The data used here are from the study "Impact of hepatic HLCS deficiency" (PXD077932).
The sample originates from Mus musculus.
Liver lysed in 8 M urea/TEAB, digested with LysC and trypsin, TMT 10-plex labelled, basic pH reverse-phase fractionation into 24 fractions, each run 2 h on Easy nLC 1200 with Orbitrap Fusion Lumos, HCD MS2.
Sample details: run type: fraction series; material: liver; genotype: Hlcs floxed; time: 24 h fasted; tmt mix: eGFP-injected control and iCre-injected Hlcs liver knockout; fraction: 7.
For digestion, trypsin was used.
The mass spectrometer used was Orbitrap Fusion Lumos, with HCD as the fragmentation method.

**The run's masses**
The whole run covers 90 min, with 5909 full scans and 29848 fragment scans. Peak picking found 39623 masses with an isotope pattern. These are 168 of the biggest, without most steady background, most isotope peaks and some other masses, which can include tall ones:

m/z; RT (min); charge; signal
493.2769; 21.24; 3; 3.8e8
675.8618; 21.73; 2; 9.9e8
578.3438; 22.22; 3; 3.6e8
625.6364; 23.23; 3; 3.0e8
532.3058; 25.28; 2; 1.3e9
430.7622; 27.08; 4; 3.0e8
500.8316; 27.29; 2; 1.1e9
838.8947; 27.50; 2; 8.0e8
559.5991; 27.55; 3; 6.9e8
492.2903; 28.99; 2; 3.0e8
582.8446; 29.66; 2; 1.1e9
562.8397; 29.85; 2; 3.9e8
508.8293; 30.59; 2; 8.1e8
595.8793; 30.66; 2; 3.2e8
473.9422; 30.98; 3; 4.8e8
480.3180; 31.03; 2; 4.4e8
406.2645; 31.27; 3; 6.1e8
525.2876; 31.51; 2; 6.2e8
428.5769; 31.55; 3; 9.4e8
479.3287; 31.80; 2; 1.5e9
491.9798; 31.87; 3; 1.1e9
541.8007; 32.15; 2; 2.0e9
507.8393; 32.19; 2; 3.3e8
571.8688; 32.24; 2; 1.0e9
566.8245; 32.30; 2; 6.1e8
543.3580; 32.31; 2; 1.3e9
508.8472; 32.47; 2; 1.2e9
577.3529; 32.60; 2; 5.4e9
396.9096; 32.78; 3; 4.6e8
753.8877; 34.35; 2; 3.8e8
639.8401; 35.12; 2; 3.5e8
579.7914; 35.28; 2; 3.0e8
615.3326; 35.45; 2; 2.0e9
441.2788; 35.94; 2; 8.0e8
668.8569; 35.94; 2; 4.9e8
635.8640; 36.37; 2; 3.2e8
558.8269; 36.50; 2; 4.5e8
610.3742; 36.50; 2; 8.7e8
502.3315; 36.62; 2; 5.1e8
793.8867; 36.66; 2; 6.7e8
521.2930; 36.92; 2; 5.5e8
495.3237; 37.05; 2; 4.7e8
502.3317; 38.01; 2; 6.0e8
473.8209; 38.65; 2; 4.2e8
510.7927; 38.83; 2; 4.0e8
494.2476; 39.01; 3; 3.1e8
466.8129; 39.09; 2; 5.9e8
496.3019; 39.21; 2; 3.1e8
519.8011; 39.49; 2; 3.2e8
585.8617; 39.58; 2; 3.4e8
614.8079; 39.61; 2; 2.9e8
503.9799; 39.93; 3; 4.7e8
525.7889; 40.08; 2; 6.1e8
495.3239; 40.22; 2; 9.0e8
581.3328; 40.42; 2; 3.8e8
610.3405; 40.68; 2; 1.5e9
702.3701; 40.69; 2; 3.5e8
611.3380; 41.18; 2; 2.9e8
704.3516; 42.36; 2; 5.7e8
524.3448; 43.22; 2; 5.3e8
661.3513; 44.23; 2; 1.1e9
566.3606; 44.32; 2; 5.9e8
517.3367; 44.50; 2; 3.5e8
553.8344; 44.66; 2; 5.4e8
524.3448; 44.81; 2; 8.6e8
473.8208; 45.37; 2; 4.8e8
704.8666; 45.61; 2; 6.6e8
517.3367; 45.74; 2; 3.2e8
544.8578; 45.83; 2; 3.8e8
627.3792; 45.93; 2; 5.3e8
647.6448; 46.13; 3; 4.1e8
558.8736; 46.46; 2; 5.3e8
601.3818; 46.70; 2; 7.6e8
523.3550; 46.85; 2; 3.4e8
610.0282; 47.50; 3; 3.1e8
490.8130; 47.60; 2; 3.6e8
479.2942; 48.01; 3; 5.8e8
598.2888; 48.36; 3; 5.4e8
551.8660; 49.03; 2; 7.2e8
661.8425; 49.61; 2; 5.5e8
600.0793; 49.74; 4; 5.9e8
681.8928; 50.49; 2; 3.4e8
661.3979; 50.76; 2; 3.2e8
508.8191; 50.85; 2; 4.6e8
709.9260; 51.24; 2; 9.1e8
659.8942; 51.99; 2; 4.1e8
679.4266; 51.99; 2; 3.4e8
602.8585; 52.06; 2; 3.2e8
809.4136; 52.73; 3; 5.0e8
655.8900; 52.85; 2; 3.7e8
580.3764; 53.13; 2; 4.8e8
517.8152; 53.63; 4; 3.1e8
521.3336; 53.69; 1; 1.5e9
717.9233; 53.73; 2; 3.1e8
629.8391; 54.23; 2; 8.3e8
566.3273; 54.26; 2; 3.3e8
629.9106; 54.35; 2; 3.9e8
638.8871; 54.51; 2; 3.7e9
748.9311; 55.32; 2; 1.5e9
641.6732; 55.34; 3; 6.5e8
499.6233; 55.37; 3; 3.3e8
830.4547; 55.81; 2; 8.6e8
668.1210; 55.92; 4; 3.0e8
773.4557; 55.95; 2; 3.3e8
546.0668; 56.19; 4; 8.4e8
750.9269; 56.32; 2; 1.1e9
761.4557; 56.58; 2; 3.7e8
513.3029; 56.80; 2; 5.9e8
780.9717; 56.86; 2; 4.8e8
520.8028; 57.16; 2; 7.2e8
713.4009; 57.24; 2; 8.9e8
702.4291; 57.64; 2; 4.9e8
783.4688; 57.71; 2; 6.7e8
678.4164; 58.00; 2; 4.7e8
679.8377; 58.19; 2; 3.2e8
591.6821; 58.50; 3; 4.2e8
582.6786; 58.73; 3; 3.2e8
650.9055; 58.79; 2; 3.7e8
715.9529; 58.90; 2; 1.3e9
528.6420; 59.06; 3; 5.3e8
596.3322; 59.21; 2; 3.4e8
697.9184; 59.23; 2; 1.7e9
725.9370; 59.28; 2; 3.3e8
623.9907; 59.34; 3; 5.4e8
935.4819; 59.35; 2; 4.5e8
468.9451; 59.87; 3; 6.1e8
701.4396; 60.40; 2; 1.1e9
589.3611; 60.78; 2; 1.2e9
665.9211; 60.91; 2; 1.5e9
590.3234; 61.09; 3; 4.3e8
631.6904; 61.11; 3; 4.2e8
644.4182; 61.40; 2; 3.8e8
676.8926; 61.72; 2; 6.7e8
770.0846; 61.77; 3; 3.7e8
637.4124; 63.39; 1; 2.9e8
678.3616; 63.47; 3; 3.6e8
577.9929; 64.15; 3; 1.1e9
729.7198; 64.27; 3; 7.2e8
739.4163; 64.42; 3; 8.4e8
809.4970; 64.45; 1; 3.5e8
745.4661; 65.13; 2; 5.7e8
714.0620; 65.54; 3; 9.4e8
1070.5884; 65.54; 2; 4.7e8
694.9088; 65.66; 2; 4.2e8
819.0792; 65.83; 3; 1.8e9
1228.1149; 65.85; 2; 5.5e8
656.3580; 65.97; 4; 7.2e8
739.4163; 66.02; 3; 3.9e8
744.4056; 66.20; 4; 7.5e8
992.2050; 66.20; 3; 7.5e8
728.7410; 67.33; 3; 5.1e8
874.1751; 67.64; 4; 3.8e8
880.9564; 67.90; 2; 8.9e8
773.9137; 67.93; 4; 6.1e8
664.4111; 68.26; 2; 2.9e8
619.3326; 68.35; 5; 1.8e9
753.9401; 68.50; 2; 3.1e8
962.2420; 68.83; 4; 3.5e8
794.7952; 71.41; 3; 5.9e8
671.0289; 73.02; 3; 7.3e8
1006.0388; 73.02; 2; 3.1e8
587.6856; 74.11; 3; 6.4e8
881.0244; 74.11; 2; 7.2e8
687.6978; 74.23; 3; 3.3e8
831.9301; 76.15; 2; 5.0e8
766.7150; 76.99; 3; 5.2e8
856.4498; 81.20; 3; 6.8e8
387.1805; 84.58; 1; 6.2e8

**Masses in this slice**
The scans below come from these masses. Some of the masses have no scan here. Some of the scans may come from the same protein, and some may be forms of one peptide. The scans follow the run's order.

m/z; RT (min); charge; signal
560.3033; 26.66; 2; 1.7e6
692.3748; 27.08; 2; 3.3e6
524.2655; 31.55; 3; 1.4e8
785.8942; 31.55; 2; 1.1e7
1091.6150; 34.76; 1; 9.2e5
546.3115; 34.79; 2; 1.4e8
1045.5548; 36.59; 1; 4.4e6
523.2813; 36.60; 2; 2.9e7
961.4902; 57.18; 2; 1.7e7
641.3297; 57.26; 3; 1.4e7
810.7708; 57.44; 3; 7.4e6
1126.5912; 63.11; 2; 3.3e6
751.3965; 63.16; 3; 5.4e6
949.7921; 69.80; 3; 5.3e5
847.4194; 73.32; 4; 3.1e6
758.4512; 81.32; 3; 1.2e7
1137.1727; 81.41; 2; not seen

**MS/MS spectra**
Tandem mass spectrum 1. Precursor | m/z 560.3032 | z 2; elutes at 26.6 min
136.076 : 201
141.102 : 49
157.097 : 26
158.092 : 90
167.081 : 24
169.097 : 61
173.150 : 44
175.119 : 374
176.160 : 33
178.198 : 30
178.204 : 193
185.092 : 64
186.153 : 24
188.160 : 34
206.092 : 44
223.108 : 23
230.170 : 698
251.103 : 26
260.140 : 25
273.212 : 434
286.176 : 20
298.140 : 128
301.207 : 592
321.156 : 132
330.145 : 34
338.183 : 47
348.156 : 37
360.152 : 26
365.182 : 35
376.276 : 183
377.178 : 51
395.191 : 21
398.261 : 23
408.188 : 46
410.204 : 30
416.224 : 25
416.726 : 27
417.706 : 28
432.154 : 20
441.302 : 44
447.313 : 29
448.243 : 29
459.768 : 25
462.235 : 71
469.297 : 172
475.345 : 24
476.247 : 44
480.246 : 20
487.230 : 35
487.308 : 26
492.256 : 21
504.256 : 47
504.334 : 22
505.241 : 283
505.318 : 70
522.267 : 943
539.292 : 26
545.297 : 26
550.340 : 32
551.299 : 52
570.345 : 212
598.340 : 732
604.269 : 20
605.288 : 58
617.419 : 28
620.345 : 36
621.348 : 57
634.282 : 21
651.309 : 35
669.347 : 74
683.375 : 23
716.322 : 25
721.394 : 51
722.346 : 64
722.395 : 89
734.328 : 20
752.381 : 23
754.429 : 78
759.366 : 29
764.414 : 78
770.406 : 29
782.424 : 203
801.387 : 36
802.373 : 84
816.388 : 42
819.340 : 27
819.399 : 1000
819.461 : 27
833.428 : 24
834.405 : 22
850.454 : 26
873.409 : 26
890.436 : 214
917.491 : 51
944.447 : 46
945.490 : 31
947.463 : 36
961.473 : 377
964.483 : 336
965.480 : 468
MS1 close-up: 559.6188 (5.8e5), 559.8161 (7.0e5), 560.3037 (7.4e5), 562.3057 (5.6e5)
Top candidate: (tmt)-APAEPSYR (99%)
Source protein: Histone-lysine N-methyltransferase SETDB1 (Setdb1, O88974)
Fragment matches:
imm. Y 136.076
PA-CO internal 141.102
PS-CO internal 157.097
y1-NH3 158.092
PS-H2O internal 167.081
PA internal 169.097
y1 175.119
PS internal 185.092
SY-CO internal 223.108
intact tag 230.170
SY internal 251.103
a1 273.212
PAE internal 298.140
b1 301.207
y2-NH3 321.156
PSY-H2O internal 330.145
y2 338.183
PSY internal 348.156
PAEP internal 395.191
b2 398.261
y3-NH3 408.188
y7 2+ 410.204
a3 441.302
b3 469.297
y4-H2O 504.256
y4-NH3 505.241
y4 522.267
precursor-H2O 2+ 551.299
a4 570.345
b4 598.340
y5-NH3 634.282
y5 651.309
y6 722.346
a6 754.429
b6-H2O 764.414
b6 782.424
y7-H2O 801.387
y7-NH3 802.373
y7 819.399
a7 917.491
b7 945.490

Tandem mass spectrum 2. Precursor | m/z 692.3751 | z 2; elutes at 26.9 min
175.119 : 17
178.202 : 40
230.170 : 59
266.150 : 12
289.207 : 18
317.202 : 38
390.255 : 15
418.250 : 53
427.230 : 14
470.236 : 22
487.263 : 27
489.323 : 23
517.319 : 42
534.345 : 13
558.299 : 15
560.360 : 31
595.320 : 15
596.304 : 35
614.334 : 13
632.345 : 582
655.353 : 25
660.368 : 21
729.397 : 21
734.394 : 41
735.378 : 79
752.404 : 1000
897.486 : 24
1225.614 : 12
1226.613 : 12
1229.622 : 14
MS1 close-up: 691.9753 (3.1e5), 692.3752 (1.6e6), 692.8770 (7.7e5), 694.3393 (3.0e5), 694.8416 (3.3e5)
Top candidate: (tmt)-STVDPPAPSAGR (99%)
Source protein: T-complex protein 1 subunit eta (Cct7, P80313)
Fragment matches:
y1 175.119
intact tag 230.170
PPA internal 266.150
a1 289.207
b1 317.202
a2 390.255
b2 418.250
y5-NH3 470.236
y5 487.263
a3 489.323
b3 517.319
y6 558.299
b4-H2O 614.334
b4 632.345
y7 655.353
b5 729.397
y8-H2O 734.394
y8-NH3 735.378
y8 752.404
b7 897.486

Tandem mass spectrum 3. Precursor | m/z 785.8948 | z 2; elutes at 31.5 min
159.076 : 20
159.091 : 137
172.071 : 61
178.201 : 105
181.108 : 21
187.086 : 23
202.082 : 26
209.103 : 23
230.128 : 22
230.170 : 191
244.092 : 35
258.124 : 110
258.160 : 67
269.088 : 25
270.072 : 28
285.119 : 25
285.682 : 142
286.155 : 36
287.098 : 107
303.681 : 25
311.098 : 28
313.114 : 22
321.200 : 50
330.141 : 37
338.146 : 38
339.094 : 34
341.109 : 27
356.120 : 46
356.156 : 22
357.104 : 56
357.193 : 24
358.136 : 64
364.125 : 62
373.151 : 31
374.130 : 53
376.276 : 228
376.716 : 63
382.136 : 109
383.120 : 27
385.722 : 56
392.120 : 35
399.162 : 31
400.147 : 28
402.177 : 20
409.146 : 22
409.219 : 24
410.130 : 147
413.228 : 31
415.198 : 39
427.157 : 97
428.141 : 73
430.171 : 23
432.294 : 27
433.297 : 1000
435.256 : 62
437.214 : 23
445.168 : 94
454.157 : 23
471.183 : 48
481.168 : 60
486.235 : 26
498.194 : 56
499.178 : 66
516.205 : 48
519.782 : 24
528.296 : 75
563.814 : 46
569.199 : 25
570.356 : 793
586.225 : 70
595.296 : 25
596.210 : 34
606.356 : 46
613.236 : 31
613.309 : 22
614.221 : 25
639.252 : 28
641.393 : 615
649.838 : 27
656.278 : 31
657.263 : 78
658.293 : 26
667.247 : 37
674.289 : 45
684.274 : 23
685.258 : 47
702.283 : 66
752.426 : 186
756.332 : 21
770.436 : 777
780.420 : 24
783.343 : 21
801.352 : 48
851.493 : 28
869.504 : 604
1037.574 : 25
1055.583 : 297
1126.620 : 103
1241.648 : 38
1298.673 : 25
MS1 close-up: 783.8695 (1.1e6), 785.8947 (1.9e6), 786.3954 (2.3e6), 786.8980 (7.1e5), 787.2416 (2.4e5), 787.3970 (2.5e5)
Top candidate: ASNGDAWVEAHGK(tmt) (99%)
Source protein: Stress-70 protein, mitochondrial (Hspa9, P38647)
Fragment matches:
b2 159.076
imm. W 159.091
NG internal 172.071
AH-CO internal 181.108
SN internal 202.082
AH internal 209.103
AW-CO internal 230.128
intact tag 230.170
GDA internal 244.092
AW internal 258.124
WV-CO internal 258.160
WV internal 286.155
NGD internal 287.098
b4-NH3 313.114
b4 330.141
EAH internal 338.146
AWV internal 357.193
NGDA internal 358.136
DAW internal 373.151
SNGD internal 374.130
y1 376.276
WVE internal 415.198
b5-H2O 427.157
b5-NH3 428.141
GDAW internal 430.171
y2 433.297
y6 2+ 435.256
VEAH internal 437.214
b5 445.168
AWVE internal 486.235
b6-H2O 498.194
b6-NH3 499.178
b6 516.205
y7-NH3 2+ 519.782
y7 2+ 528.296
y8 2+ 563.814
y3 570.356
y4 641.393
y10 2+ 649.838
a7 674.289
b7-H2O 684.274
b7-NH3 685.258
b7 702.283
y5-H2O 752.426
y5 770.436
b8-H2O 783.343
b8 801.352
y6-H2O 851.493
y6 869.504
y7-H2O 1037.574
y7 1055.583
y8 1126.620
y9 1241.648
y10 1298.673

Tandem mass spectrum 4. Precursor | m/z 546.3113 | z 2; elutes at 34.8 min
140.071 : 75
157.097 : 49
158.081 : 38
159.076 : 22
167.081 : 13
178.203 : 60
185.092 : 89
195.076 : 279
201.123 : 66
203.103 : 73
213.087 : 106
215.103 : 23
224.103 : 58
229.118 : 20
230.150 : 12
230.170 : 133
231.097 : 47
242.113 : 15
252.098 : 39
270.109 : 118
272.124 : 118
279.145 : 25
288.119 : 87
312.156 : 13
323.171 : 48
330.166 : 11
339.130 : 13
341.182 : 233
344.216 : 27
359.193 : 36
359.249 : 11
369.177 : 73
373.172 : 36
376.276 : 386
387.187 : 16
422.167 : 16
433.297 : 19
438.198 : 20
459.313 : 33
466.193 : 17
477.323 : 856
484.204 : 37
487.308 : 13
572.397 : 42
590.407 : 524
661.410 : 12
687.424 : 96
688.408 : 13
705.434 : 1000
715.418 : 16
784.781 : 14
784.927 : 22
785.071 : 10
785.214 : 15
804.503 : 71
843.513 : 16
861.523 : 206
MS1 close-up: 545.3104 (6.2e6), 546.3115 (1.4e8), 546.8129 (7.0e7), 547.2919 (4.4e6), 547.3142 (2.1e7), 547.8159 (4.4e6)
Top candidate: ETGVDLTK(tmt) (99%)
Source protein: Stress-70 protein, mitochondrial (Hspa9, P38647)
Fragment matches:
GV internal 157.097
TG internal 159.076
DL-CO internal 201.123
a2 203.103
b2-H2O 213.087
VD internal 215.103
DL internal 229.118
intact tag 230.170
b2 231.097
b3-H2O 270.109
GVD internal 272.124
b3 288.119
DLT-H2O internal 312.156
DLT internal 330.166
y4-H2O 2+ 344.216
a4 359.193
y1-NH3 359.249
b4-H2O 369.177
TGVD internal 373.172
y1 376.276
b4 387.187
y2-H2O 459.313
y2 477.323
b5-H2O 484.204
y3-H2O 572.397
y3 590.407
y4-H2O 687.424
y4-NH3 688.408
y4 705.434
y5 804.503
y6-H2O 843.513
y6 861.523

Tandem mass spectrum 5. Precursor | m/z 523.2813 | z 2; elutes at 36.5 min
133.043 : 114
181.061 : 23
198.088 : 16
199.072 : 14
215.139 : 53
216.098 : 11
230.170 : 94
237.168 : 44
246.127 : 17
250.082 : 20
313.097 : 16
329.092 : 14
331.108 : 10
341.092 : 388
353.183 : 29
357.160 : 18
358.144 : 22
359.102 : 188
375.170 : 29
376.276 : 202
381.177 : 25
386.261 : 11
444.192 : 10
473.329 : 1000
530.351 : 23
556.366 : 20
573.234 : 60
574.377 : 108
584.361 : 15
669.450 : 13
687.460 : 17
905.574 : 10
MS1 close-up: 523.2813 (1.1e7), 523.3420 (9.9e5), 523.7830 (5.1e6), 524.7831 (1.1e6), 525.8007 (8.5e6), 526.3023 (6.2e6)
Top candidate: C(cam)VPSEPK(tmt) (95%)
Source protein: 2',5'-phosphodiesterase 12 (Pde12, Q3TIU4)
Fragment matches:
a1 133.043
intact tag 230.170
b3 357.160
y1 376.276
b4 444.192
y2 473.329
b5 573.234
y3-H2O 584.361

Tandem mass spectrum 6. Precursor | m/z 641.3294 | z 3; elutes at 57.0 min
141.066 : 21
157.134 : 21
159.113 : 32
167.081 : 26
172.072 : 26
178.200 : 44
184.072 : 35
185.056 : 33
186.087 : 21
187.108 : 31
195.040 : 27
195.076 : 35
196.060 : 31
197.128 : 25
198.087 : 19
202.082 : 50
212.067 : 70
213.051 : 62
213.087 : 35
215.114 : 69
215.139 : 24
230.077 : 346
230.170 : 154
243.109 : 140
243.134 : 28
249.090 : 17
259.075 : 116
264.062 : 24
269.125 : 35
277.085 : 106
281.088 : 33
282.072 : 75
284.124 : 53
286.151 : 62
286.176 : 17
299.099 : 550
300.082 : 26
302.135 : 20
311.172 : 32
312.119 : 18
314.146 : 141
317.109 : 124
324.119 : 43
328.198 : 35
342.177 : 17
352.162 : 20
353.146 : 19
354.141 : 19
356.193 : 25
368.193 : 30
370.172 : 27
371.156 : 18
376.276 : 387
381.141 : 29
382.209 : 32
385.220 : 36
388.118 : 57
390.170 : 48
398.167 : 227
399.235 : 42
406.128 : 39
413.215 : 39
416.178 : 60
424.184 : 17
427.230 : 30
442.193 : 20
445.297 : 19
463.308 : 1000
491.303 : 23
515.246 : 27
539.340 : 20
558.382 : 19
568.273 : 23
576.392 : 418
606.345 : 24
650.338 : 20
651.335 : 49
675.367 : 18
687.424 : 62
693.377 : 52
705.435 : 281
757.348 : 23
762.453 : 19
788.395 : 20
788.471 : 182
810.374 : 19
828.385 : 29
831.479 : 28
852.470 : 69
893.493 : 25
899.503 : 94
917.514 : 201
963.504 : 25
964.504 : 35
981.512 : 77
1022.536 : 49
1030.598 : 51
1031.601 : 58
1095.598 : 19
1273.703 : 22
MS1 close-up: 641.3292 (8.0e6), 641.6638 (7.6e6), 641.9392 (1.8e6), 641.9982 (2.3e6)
Top candidate: NDSVVAGGGAIEM(ox)ELSK(tmt) (99%)
Source protein: T-complex protein 1 subunit eta (Cct7, P80313)
Fragment matches:
SV-CO internal 159.113
GGG internal 172.072
AGG internal 186.087
SV internal 187.108
a2 202.082
b2-H2O 212.067
b2-NH3 213.051
IE-CO internal 215.139
b2 230.077
intact tag 230.170
AGGG internal 243.109
IE internal 243.134
EM(ox)-CO internal 249.090
EM(ox)-H2O internal 259.075
EM(ox) internal 277.085
DSV-H2O internal 284.124
SVV internal 286.176
b3-H2O 299.099
b3-NH3 300.082
DSV internal 302.135
b3 317.109
y1 376.276
EM(ox)E-H2O internal 388.118
IEM(ox) internal 390.170
b4-H2O 398.167
EM(ox)E internal 406.128
b4 416.178
y2-H2O 445.297
y2 463.308
b5 515.246
y3-H2O 558.382
b6-H2O 568.273
y3 576.392
y4-H2O 687.424
y4 705.435
b9 757.348
y5-CH4SO 788.471
b10-H2O 810.374
b10 828.385
y5 852.470
y6-CH4SO 917.514
y6-H2O 963.504
y6 981.512
y7-CH4SO 1030.598
y7-CH4SO isotope 1031.601

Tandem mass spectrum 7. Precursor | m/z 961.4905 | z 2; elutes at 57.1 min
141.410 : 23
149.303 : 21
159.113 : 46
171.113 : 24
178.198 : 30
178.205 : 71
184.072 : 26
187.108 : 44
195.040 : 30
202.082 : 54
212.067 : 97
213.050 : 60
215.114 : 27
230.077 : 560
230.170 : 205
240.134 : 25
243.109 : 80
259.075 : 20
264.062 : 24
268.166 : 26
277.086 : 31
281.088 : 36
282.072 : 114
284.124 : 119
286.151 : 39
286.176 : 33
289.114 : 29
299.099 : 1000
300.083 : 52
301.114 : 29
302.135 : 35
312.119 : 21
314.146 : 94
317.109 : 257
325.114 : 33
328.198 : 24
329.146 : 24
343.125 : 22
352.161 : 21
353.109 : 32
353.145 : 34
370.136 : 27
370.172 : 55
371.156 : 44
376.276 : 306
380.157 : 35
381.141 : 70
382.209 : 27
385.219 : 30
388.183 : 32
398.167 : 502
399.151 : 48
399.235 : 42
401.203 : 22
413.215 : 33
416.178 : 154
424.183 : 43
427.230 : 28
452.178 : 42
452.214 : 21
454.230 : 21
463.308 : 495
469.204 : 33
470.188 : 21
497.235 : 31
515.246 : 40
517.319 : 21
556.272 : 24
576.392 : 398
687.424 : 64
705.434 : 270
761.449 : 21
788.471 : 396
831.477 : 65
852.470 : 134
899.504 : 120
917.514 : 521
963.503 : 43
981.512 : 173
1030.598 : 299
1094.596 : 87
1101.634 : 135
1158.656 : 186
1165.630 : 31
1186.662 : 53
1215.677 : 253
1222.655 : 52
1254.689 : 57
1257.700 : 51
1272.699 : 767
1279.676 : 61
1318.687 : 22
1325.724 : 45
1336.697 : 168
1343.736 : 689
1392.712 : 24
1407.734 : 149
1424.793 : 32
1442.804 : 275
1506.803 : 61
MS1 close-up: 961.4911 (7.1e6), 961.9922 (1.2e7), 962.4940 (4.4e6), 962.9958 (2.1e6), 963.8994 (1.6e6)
The same neutral mass as scan 6, at another charge and at about the same time. The peaks in common include scan 6's b4, b5, y1, y2, y3, y4, y5 and y6.
Top candidate: NDSVVAGGGAIEM(ox)ELSK(tmt) (99%)
Source protein: T-complex protein 1 subunit eta (Cct7, P80313)
Fragment matches:
SV-CO internal 159.113
VA internal 171.113
SV internal 187.108
a2 202.082
b2-H2O 212.067
b2-NH3 213.050
b2 230.077
intact tag 230.170
AGGG internal 243.109
EM(ox)-H2O internal 259.075
SVV-H2O internal 268.166
EM(ox) internal 277.086
DSV-H2O internal 284.124
SVV internal 286.176
a3 289.114
b3-H2O 299.099
b3-NH3 300.083
DSV internal 302.135
b3 317.109
y1 376.276
a4 388.183
b4-H2O 398.167
b4-NH3 399.151
DSVV internal 401.203
b4 416.178
y2 463.308
b5-H2O 497.235
b5 515.246
y3 576.392
y4-H2O 687.424
y4 705.434
y5-CH4SO 788.471
y5 852.470
y6-CH4SO 917.514
y6-H2O 963.503
y6 981.512
y7-CH4SO 1030.598
y7 1094.596
y8-CH4SO 1101.634
y9-CH4SO 1158.656
y8 1165.630
y10-CH4SO 1215.677
y9 1222.655
y11-CH4SO 1272.699
y10 1279.676
y11-H2O 1318.687
y11 1336.697
y12-CH4SO 1343.736
y12 1407.734
y13-CH4SO 1442.804
y13 1506.803

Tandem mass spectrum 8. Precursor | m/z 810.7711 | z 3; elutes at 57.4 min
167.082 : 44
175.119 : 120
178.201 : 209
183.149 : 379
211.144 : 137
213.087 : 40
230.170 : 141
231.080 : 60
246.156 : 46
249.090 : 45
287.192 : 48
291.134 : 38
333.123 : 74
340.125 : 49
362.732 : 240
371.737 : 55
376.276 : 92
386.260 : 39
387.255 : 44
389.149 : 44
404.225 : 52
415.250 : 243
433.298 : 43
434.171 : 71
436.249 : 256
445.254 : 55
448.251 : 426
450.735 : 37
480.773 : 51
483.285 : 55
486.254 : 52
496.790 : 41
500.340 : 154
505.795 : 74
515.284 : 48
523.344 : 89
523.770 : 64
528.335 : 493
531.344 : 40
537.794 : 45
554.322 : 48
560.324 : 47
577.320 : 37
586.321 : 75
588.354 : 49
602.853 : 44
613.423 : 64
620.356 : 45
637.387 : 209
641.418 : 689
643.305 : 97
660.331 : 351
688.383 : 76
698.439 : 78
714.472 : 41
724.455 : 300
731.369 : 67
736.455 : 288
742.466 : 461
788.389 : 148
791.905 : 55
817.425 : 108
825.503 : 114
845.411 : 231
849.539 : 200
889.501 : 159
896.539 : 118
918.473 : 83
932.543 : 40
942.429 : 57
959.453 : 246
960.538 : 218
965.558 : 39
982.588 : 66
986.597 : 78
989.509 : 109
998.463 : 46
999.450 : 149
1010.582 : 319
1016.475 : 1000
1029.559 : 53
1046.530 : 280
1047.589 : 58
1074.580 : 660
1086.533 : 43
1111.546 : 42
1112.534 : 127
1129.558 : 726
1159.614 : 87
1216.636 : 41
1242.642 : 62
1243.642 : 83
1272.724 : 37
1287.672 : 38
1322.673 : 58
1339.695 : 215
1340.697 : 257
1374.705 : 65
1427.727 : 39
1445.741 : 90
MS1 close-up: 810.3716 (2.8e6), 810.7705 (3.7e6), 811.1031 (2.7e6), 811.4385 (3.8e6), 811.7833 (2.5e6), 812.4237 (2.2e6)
Top candidate: no reliable match
Several fragments fit a peptide of similar m/z: (tmt)-GVSSQETAGIGASAHLVNFK(tmt) (3+), giving y1 376.276, b2 386.260, y2 523.344, b4 560.324, y3 637.387, b5 688.383, y4 736.455, b6 817.425, y5 849.539, b7 918.473, y6 986.597, b8 989.509, b9 1046.530, b10 1159.614, b11 1216.636, y10 1272.724, b12 1287.672, b13 1374.705, b14 1445.741

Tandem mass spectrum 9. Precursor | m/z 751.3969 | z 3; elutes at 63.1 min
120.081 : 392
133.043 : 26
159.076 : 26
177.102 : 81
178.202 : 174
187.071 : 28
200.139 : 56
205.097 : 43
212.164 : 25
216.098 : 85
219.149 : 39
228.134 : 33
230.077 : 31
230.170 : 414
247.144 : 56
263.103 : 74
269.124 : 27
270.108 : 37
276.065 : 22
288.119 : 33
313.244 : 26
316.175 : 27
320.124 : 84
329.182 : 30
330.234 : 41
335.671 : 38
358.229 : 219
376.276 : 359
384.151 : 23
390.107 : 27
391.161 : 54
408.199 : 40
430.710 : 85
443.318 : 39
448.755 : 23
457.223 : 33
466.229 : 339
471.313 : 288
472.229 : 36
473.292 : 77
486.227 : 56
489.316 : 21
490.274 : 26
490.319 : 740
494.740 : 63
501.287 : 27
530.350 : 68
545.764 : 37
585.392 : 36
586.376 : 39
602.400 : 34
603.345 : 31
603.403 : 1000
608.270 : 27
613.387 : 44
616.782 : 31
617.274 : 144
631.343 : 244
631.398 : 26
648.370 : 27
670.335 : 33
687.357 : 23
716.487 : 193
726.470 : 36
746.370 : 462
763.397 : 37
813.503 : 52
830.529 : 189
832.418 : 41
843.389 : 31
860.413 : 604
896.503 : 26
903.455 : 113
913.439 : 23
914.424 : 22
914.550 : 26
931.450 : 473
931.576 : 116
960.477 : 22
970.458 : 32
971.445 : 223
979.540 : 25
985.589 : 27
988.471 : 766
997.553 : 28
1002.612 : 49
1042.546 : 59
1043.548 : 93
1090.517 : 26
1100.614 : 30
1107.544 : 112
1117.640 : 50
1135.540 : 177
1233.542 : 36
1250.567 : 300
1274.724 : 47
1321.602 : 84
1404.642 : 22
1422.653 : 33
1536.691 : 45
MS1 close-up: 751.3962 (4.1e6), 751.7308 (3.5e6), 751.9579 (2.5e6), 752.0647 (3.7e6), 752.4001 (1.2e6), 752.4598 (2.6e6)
Top candidate: (tmt)-QLC(cam)DNAGFDATNILNK(tmt) (99%)
Source protein: T-complex protein 1 subunit eta (Cct7, P80313)
Fragment matches:
imm. F 120.081
imm. C(cam) 133.043
DA-CO internal 159.076
GF-CO internal 177.102
DA internal 187.071
NI-CO internal 200.139
GF internal 205.097
TN internal 216.098
NI internal 228.134
DN internal 230.077
intact tag 230.170
FD internal 263.103
DAT-H2O internal 270.108
C(cam)D internal 276.065
DAT internal 288.119
GFD internal 320.124
TNI internal 329.182
a1 330.234
b1 358.229
y1 376.276
C(cam)DN internal 390.107
AGFD internal 391.161
a2 443.318
b2 471.313
y2-NH3 473.292
y2 490.319
y3-H2O 585.392
y3-NH3 586.376
a3 603.345
y3 603.403
b3 631.343
y4 716.487
b4 746.370
y5-NH3 813.503
y5 830.529
a5 832.418
b5-NH3 843.389
b5 860.413
a6 903.455
b6-H2O 913.439
b6-NH3 914.424
y6-NH3 914.550
b6 931.450
y6 931.576
a7 960.477
b7-H2O 970.458
b7-NH3 971.445
y7-NH3 985.589
b7 988.471
y7 1002.612
y8-NH3 1100.614
a8 1107.544
y8 1117.640
b8 1135.540
b9-NH3 1233.542
b9 1250.567
b10 1321.602
b11-H2O 1404.642
b11 1422.653
b12 1536.691
Likely interfering peptide: (tmt)-ESHSILTPLVSLDTPGK(tmt) (3+), giving y3 530.350, y4 631.398, b4 670.335, b6 896.503, b7 997.553

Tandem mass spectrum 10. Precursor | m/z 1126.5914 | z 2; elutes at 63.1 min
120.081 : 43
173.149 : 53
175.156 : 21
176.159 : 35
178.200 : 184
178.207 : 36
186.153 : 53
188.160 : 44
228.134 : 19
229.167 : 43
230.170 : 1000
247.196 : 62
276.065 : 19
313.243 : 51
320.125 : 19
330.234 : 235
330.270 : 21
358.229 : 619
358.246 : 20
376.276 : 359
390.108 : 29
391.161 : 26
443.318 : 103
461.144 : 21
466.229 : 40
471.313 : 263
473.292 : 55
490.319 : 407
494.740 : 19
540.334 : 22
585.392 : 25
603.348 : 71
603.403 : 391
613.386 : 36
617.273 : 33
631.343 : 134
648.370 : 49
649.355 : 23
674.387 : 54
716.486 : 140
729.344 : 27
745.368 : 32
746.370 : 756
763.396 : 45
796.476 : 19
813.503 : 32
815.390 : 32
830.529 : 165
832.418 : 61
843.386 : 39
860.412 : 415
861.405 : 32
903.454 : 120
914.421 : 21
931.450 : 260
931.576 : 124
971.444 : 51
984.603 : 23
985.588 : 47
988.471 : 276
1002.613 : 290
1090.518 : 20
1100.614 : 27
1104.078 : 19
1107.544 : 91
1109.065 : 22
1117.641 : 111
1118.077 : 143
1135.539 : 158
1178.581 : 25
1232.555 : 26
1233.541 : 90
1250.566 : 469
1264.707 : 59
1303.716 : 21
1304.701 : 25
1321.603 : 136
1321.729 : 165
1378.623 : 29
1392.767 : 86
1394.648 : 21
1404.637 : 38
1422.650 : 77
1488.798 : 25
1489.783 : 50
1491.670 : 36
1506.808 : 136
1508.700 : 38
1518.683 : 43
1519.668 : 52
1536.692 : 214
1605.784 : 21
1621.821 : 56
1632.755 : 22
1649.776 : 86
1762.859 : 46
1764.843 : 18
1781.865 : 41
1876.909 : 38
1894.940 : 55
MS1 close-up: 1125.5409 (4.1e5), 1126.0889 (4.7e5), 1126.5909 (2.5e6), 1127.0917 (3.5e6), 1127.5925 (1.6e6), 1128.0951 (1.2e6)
Same neutral mass as scan 9, in a different charge state and at about the same time. The peaks in common include that scan's y1, y2, y3, y4, y5, y6, y7 and y8.
Top candidate: (tmt)-QLC(cam)DNAGFDATNILNK(tmt) (99%)
Source protein: T-complex protein 1 subunit eta (Cct7, P80313)
Fragment matches:
imm. F 120.081
NI internal 228.134
intact tag 230.170
C(cam)D internal 276.065
GFD internal 320.125
a1 330.234
b1 358.229
y1 376.276
C(cam)DN internal 390.108
AGFD internal 391.161
a2 443.318
C(cam)DNA internal 461.144
b2 471.313
y2-NH3 473.292
y2 490.319
y3-H2O 585.392
a3 603.348
y3 603.403
b3 631.343
y4 716.486
b4-NH3 729.344
b4 746.370
y5-NH3 813.503
y5 830.529
a5 832.418
b5-NH3 843.386
b5 860.412
a6 903.454
b6-NH3 914.421
b6 931.450
y6 931.576
b7-NH3 971.444
y7-H2O 984.603
y7-NH3 985.588
b7 988.471
y7 1002.613
y8-NH3 1100.614
a8 1107.544
y8 1117.641
precursor-NH3 2+ 1118.077
b8 1135.539
b9-H2O 1232.555
b9-NH3 1233.541
b9 1250.566
y9 1264.707
y10-H2O 1303.716
y10-NH3 1304.701
b10 1321.603
y10 1321.729
y11 1392.767
a11 1394.648
b11-H2O 1404.637
b11 1422.650
y12-H2O 1488.798
y12-NH3 1489.783
y12 1506.808
a12 1508.700
b12-H2O 1518.683
b12-NH3 1519.668
b12 1536.692
b13-NH3 1632.755
b13 1649.776
b14 1762.859
y14-NH3 1764.843
y14 1781.865
b15 1876.909
y15 1894.940

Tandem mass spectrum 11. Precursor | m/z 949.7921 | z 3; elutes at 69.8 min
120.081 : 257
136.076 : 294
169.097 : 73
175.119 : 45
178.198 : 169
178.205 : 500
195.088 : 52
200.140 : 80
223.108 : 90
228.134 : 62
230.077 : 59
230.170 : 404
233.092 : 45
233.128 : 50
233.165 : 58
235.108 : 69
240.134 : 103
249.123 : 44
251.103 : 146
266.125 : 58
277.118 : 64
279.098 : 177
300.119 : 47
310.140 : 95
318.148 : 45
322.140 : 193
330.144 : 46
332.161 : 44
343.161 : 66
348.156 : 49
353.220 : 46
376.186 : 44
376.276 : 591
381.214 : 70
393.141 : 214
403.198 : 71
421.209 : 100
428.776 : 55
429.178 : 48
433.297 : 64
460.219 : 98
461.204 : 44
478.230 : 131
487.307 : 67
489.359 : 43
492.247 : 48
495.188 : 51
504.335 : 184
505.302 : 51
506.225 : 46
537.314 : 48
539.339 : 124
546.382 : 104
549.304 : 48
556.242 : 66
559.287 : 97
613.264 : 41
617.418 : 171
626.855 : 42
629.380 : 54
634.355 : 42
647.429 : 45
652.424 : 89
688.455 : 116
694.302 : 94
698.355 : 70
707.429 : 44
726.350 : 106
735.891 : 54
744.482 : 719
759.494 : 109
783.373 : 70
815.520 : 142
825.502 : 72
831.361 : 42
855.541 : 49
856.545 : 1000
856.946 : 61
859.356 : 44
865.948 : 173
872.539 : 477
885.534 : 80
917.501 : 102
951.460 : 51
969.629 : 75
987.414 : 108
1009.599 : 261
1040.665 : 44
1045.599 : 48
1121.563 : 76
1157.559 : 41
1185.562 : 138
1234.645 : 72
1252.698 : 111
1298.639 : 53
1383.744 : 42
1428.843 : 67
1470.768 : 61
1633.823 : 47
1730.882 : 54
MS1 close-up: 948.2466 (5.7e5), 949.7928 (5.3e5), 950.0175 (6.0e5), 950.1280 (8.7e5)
Top candidate: YDNLFETSFPYSMGWHGAPTGLK(tmt) (99%)
Source protein: Galactose-1-phosphate uridylyltransferase (Galt, Q03249)
Fragment matches:
imm. F 120.081
imm. Y 136.076
intact tag 230.170
a2 251.103
HGA internal 266.125
b2 279.098
PYS-H2O internal 330.144
SFP internal 332.161
DNL internal 343.161
PYS internal 348.156
y1 376.276
b3 393.141
a4 478.230
y2 489.359
y8 2+ 505.302
b4 506.225
y3 546.382
y10 2+ 626.855
y4 647.429
y12 2+ 735.891
y5 744.482
y6 815.520
y14-H2O 2+ 856.946
y14 2+ 865.948
y7 872.539
y8 1009.599
y10 1252.698
y11 1383.744
y12 1470.768
y13 1633.823
y14 1730.882

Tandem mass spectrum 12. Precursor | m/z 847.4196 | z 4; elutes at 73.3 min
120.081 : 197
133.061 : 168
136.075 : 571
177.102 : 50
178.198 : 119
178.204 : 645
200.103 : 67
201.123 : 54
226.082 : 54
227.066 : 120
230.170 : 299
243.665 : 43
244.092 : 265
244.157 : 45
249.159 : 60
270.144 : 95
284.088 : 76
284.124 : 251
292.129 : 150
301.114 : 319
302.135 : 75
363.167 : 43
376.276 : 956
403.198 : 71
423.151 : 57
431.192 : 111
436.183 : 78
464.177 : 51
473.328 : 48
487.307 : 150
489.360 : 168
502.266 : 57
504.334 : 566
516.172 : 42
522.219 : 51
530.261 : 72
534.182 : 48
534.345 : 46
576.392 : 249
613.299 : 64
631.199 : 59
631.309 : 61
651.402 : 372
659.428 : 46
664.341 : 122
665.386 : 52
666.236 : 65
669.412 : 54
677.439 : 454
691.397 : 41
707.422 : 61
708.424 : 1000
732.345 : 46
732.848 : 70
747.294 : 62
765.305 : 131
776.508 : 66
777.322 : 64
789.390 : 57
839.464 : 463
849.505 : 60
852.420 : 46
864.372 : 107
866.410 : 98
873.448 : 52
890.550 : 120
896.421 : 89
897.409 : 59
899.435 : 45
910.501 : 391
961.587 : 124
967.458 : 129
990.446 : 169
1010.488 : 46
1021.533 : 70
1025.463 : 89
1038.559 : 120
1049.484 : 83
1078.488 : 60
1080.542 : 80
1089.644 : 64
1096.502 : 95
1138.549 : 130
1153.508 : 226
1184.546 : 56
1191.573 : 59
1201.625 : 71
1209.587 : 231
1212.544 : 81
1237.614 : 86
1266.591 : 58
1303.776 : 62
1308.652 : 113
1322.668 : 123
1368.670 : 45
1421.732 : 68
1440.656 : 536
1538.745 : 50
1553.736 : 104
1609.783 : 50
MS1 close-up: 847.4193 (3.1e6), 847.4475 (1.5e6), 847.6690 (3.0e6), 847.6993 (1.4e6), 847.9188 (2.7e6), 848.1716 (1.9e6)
Top candidate: DQGYSDVVLETGSVQHSAQALYQAMGFQK(tmt) (99%)
Source protein: N-acetyltransferase family 8 member 2 (Nat8f2, Q8CHQ9)
Fragment matches:
imm. F 120.081
imm. Y 136.075
AQ internal 200.103
b2-H2O 226.082
b2-NH3 227.066
intact tag 230.170
b2 244.092
y2-NH3 2+ 244.157
b3-NH3 284.088
SDV-H2O internal 284.124
YQ internal 292.129
b3 301.114
SDV internal 302.135
YQA internal 363.167
y1 376.276
GYSD internal 423.151
a4 436.183
b4 464.177
y2-NH3 487.307
y2 504.334
b5-NH3 534.182
y3 651.402
b6 666.236
y4-NH3 691.397
y4 708.424
b7-H2O 747.294
b7 765.305
y5 839.464
b8 864.372
y6 910.501
y7-NH3 1021.533
y7 1038.559
y8 1201.625

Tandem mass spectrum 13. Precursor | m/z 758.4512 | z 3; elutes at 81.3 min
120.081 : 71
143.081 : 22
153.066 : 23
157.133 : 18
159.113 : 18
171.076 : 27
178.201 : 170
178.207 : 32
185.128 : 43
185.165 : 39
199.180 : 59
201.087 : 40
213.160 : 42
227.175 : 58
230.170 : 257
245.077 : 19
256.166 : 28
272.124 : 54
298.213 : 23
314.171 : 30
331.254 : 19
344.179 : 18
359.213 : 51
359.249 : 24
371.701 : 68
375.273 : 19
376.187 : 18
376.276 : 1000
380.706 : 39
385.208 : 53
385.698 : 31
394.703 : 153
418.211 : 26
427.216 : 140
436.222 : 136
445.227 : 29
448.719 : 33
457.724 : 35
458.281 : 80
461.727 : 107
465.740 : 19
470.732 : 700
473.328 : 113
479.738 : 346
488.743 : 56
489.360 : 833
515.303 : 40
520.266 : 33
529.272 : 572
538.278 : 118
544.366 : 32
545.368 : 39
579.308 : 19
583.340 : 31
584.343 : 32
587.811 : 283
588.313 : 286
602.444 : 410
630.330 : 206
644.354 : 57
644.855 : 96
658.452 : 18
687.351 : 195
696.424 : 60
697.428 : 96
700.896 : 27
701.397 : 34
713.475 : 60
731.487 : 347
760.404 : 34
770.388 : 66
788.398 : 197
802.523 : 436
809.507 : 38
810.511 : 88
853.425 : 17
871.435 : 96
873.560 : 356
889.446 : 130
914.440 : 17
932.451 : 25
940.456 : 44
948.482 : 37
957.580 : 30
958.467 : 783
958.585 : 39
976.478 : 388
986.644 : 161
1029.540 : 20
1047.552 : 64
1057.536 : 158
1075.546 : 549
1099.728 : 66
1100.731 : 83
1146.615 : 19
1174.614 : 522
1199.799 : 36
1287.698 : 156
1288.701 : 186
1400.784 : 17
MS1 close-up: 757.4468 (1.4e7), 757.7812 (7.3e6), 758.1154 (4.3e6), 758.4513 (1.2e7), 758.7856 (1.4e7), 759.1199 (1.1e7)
Top candidate: (tmt)-EVGDGTTSVVIIAAELLK(tmt) (99%)
Source protein: T-complex protein 1 subunit alpha (Tcp1, P11983)
Fragment matches:
AA internal 143.081
IA-CO internal 157.133
IA internal 185.128
VI-CO internal 185.165
II-CO internal 199.180
AE internal 201.087
VI internal 213.160
II internal 227.175
intact tag 230.170
IAA internal 256.166
VGD internal 272.124
IIA internal 298.213
AEL internal 314.171
b1 359.213
y1-NH3 359.249
y1 376.276
IAAE internal 385.208
b2 458.281
y2 489.360
b3 515.303
y3 602.444
b4 630.330
b5 687.351
y4-H2O 713.475
y4 731.487
a6 760.404
b6-H2O 770.388
b6 788.398
y5 802.523
b7-H2O 871.435
y6 873.560
b7 889.446
a8 948.482
b8-H2O 958.467
b8 976.478
y7 986.644
a9 1047.552
b9-H2O 1057.536
b9 1075.546
y8 1099.728
y8 isotope 1100.731
a10 1146.615
b10 1174.614
b11 1287.698
b11 isotope 1288.701
b12 1400.784

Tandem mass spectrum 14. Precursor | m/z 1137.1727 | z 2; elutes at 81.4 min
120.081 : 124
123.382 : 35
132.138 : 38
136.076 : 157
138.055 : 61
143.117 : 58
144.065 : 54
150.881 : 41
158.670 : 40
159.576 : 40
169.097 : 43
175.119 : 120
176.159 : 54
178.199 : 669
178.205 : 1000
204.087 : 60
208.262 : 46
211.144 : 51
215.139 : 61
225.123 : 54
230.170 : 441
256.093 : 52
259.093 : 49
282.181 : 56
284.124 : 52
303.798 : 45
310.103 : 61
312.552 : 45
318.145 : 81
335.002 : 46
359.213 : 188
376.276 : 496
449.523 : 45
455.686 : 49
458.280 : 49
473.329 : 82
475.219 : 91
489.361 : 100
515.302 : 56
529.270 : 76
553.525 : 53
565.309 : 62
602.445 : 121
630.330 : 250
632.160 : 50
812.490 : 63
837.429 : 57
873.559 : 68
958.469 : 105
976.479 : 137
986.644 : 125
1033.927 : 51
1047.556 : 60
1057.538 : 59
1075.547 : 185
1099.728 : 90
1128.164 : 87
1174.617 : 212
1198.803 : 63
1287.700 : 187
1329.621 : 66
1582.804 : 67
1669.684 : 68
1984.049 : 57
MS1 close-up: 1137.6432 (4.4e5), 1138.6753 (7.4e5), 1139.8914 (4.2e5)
The same neutral mass as scan 13, at another charge and at about the same time. Shared peaks include scan 13's b10, b11, y1, y2, y3, y6, y7 and y8.
Top candidate: (tmt)-EVGDGTTSVVIIAAELLK(tmt) (99%)
Source protein: T-complex protein 1 subunit alpha (Tcp1, P11983)
Fragment matches:
intact tag 230.170
b1 359.213
y1 376.276
b2 458.280
y2 489.361
b3 515.302
y3 602.445
b4 630.330
y6 873.559
b8-H2O 958.469
b8 976.479
y7 986.644
a9 1047.556
b9-H2O 1057.538
b9 1075.547
y8 1099.728
precursor-H2O 2+ 1128.164
b10 1174.617
y9 1198.803
b11 1287.700

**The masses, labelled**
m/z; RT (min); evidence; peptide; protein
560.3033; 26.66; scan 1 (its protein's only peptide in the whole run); (tmt)-APAEPSYR; Setdb1 (rests on one peptide)
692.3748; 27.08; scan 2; (tmt)-STVDPPAPSAGR; Cct7
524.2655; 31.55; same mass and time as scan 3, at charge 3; ASNGDAWVEAHGK(tmt); Hspa9
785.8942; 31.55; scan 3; ASNGDAWVEAHGK(tmt); Hspa9
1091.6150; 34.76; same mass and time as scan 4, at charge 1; ETGVDLTK(tmt); Hspa9
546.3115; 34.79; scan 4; ETGVDLTK(tmt); Hspa9
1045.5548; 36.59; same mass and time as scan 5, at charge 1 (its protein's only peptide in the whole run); C(cam)VPSEPK(tmt); Pde12 (rests on one peptide)
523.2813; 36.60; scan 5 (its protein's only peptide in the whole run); C(cam)VPSEPK(tmt); Pde12 (rests on one peptide)
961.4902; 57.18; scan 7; NDSVVAGGGAIEM(ox)ELSK(tmt); Cct7
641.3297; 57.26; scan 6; NDSVVAGGGAIEM(ox)ELSK(tmt); Cct7
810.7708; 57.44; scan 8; no label; -
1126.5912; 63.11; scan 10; (tmt)-QLC(cam)DNAGFDATNILNK(tmt); Cct7
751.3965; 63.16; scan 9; (tmt)-QLC(cam)DNAGFDATNILNK(tmt); Cct7
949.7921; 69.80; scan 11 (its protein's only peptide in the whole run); YDNLFETSFPYSMGWHGAPTGLK(tmt); Galt (rests on one peptide)
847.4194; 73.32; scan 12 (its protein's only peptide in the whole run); DQGYSDVVLETGSVQHSAQALYQAMGFQK(tmt); Nat8f2 (rests on one peptide)
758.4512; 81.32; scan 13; (tmt)-EVGDGTTSVVIIAAELLK(tmt); Tcp1
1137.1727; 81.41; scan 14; (tmt)-EVGDGTTSVVIIAAELLK(tmt); Tcp1

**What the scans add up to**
- Scans 2, 6, 7, 9 and 10: 3 peptides of T-complex protein 1 subunit eta (Cct7, P80313). These scans cover residues 402-418, 448-463 and 525-536 of its 544 residues.
- Scans 3 and 4: 2 peptides of Stress-70 protein, mitochondrial (Hspa9, P38647). These scans cover residues 147-159 and 293-300 of its 679 residues.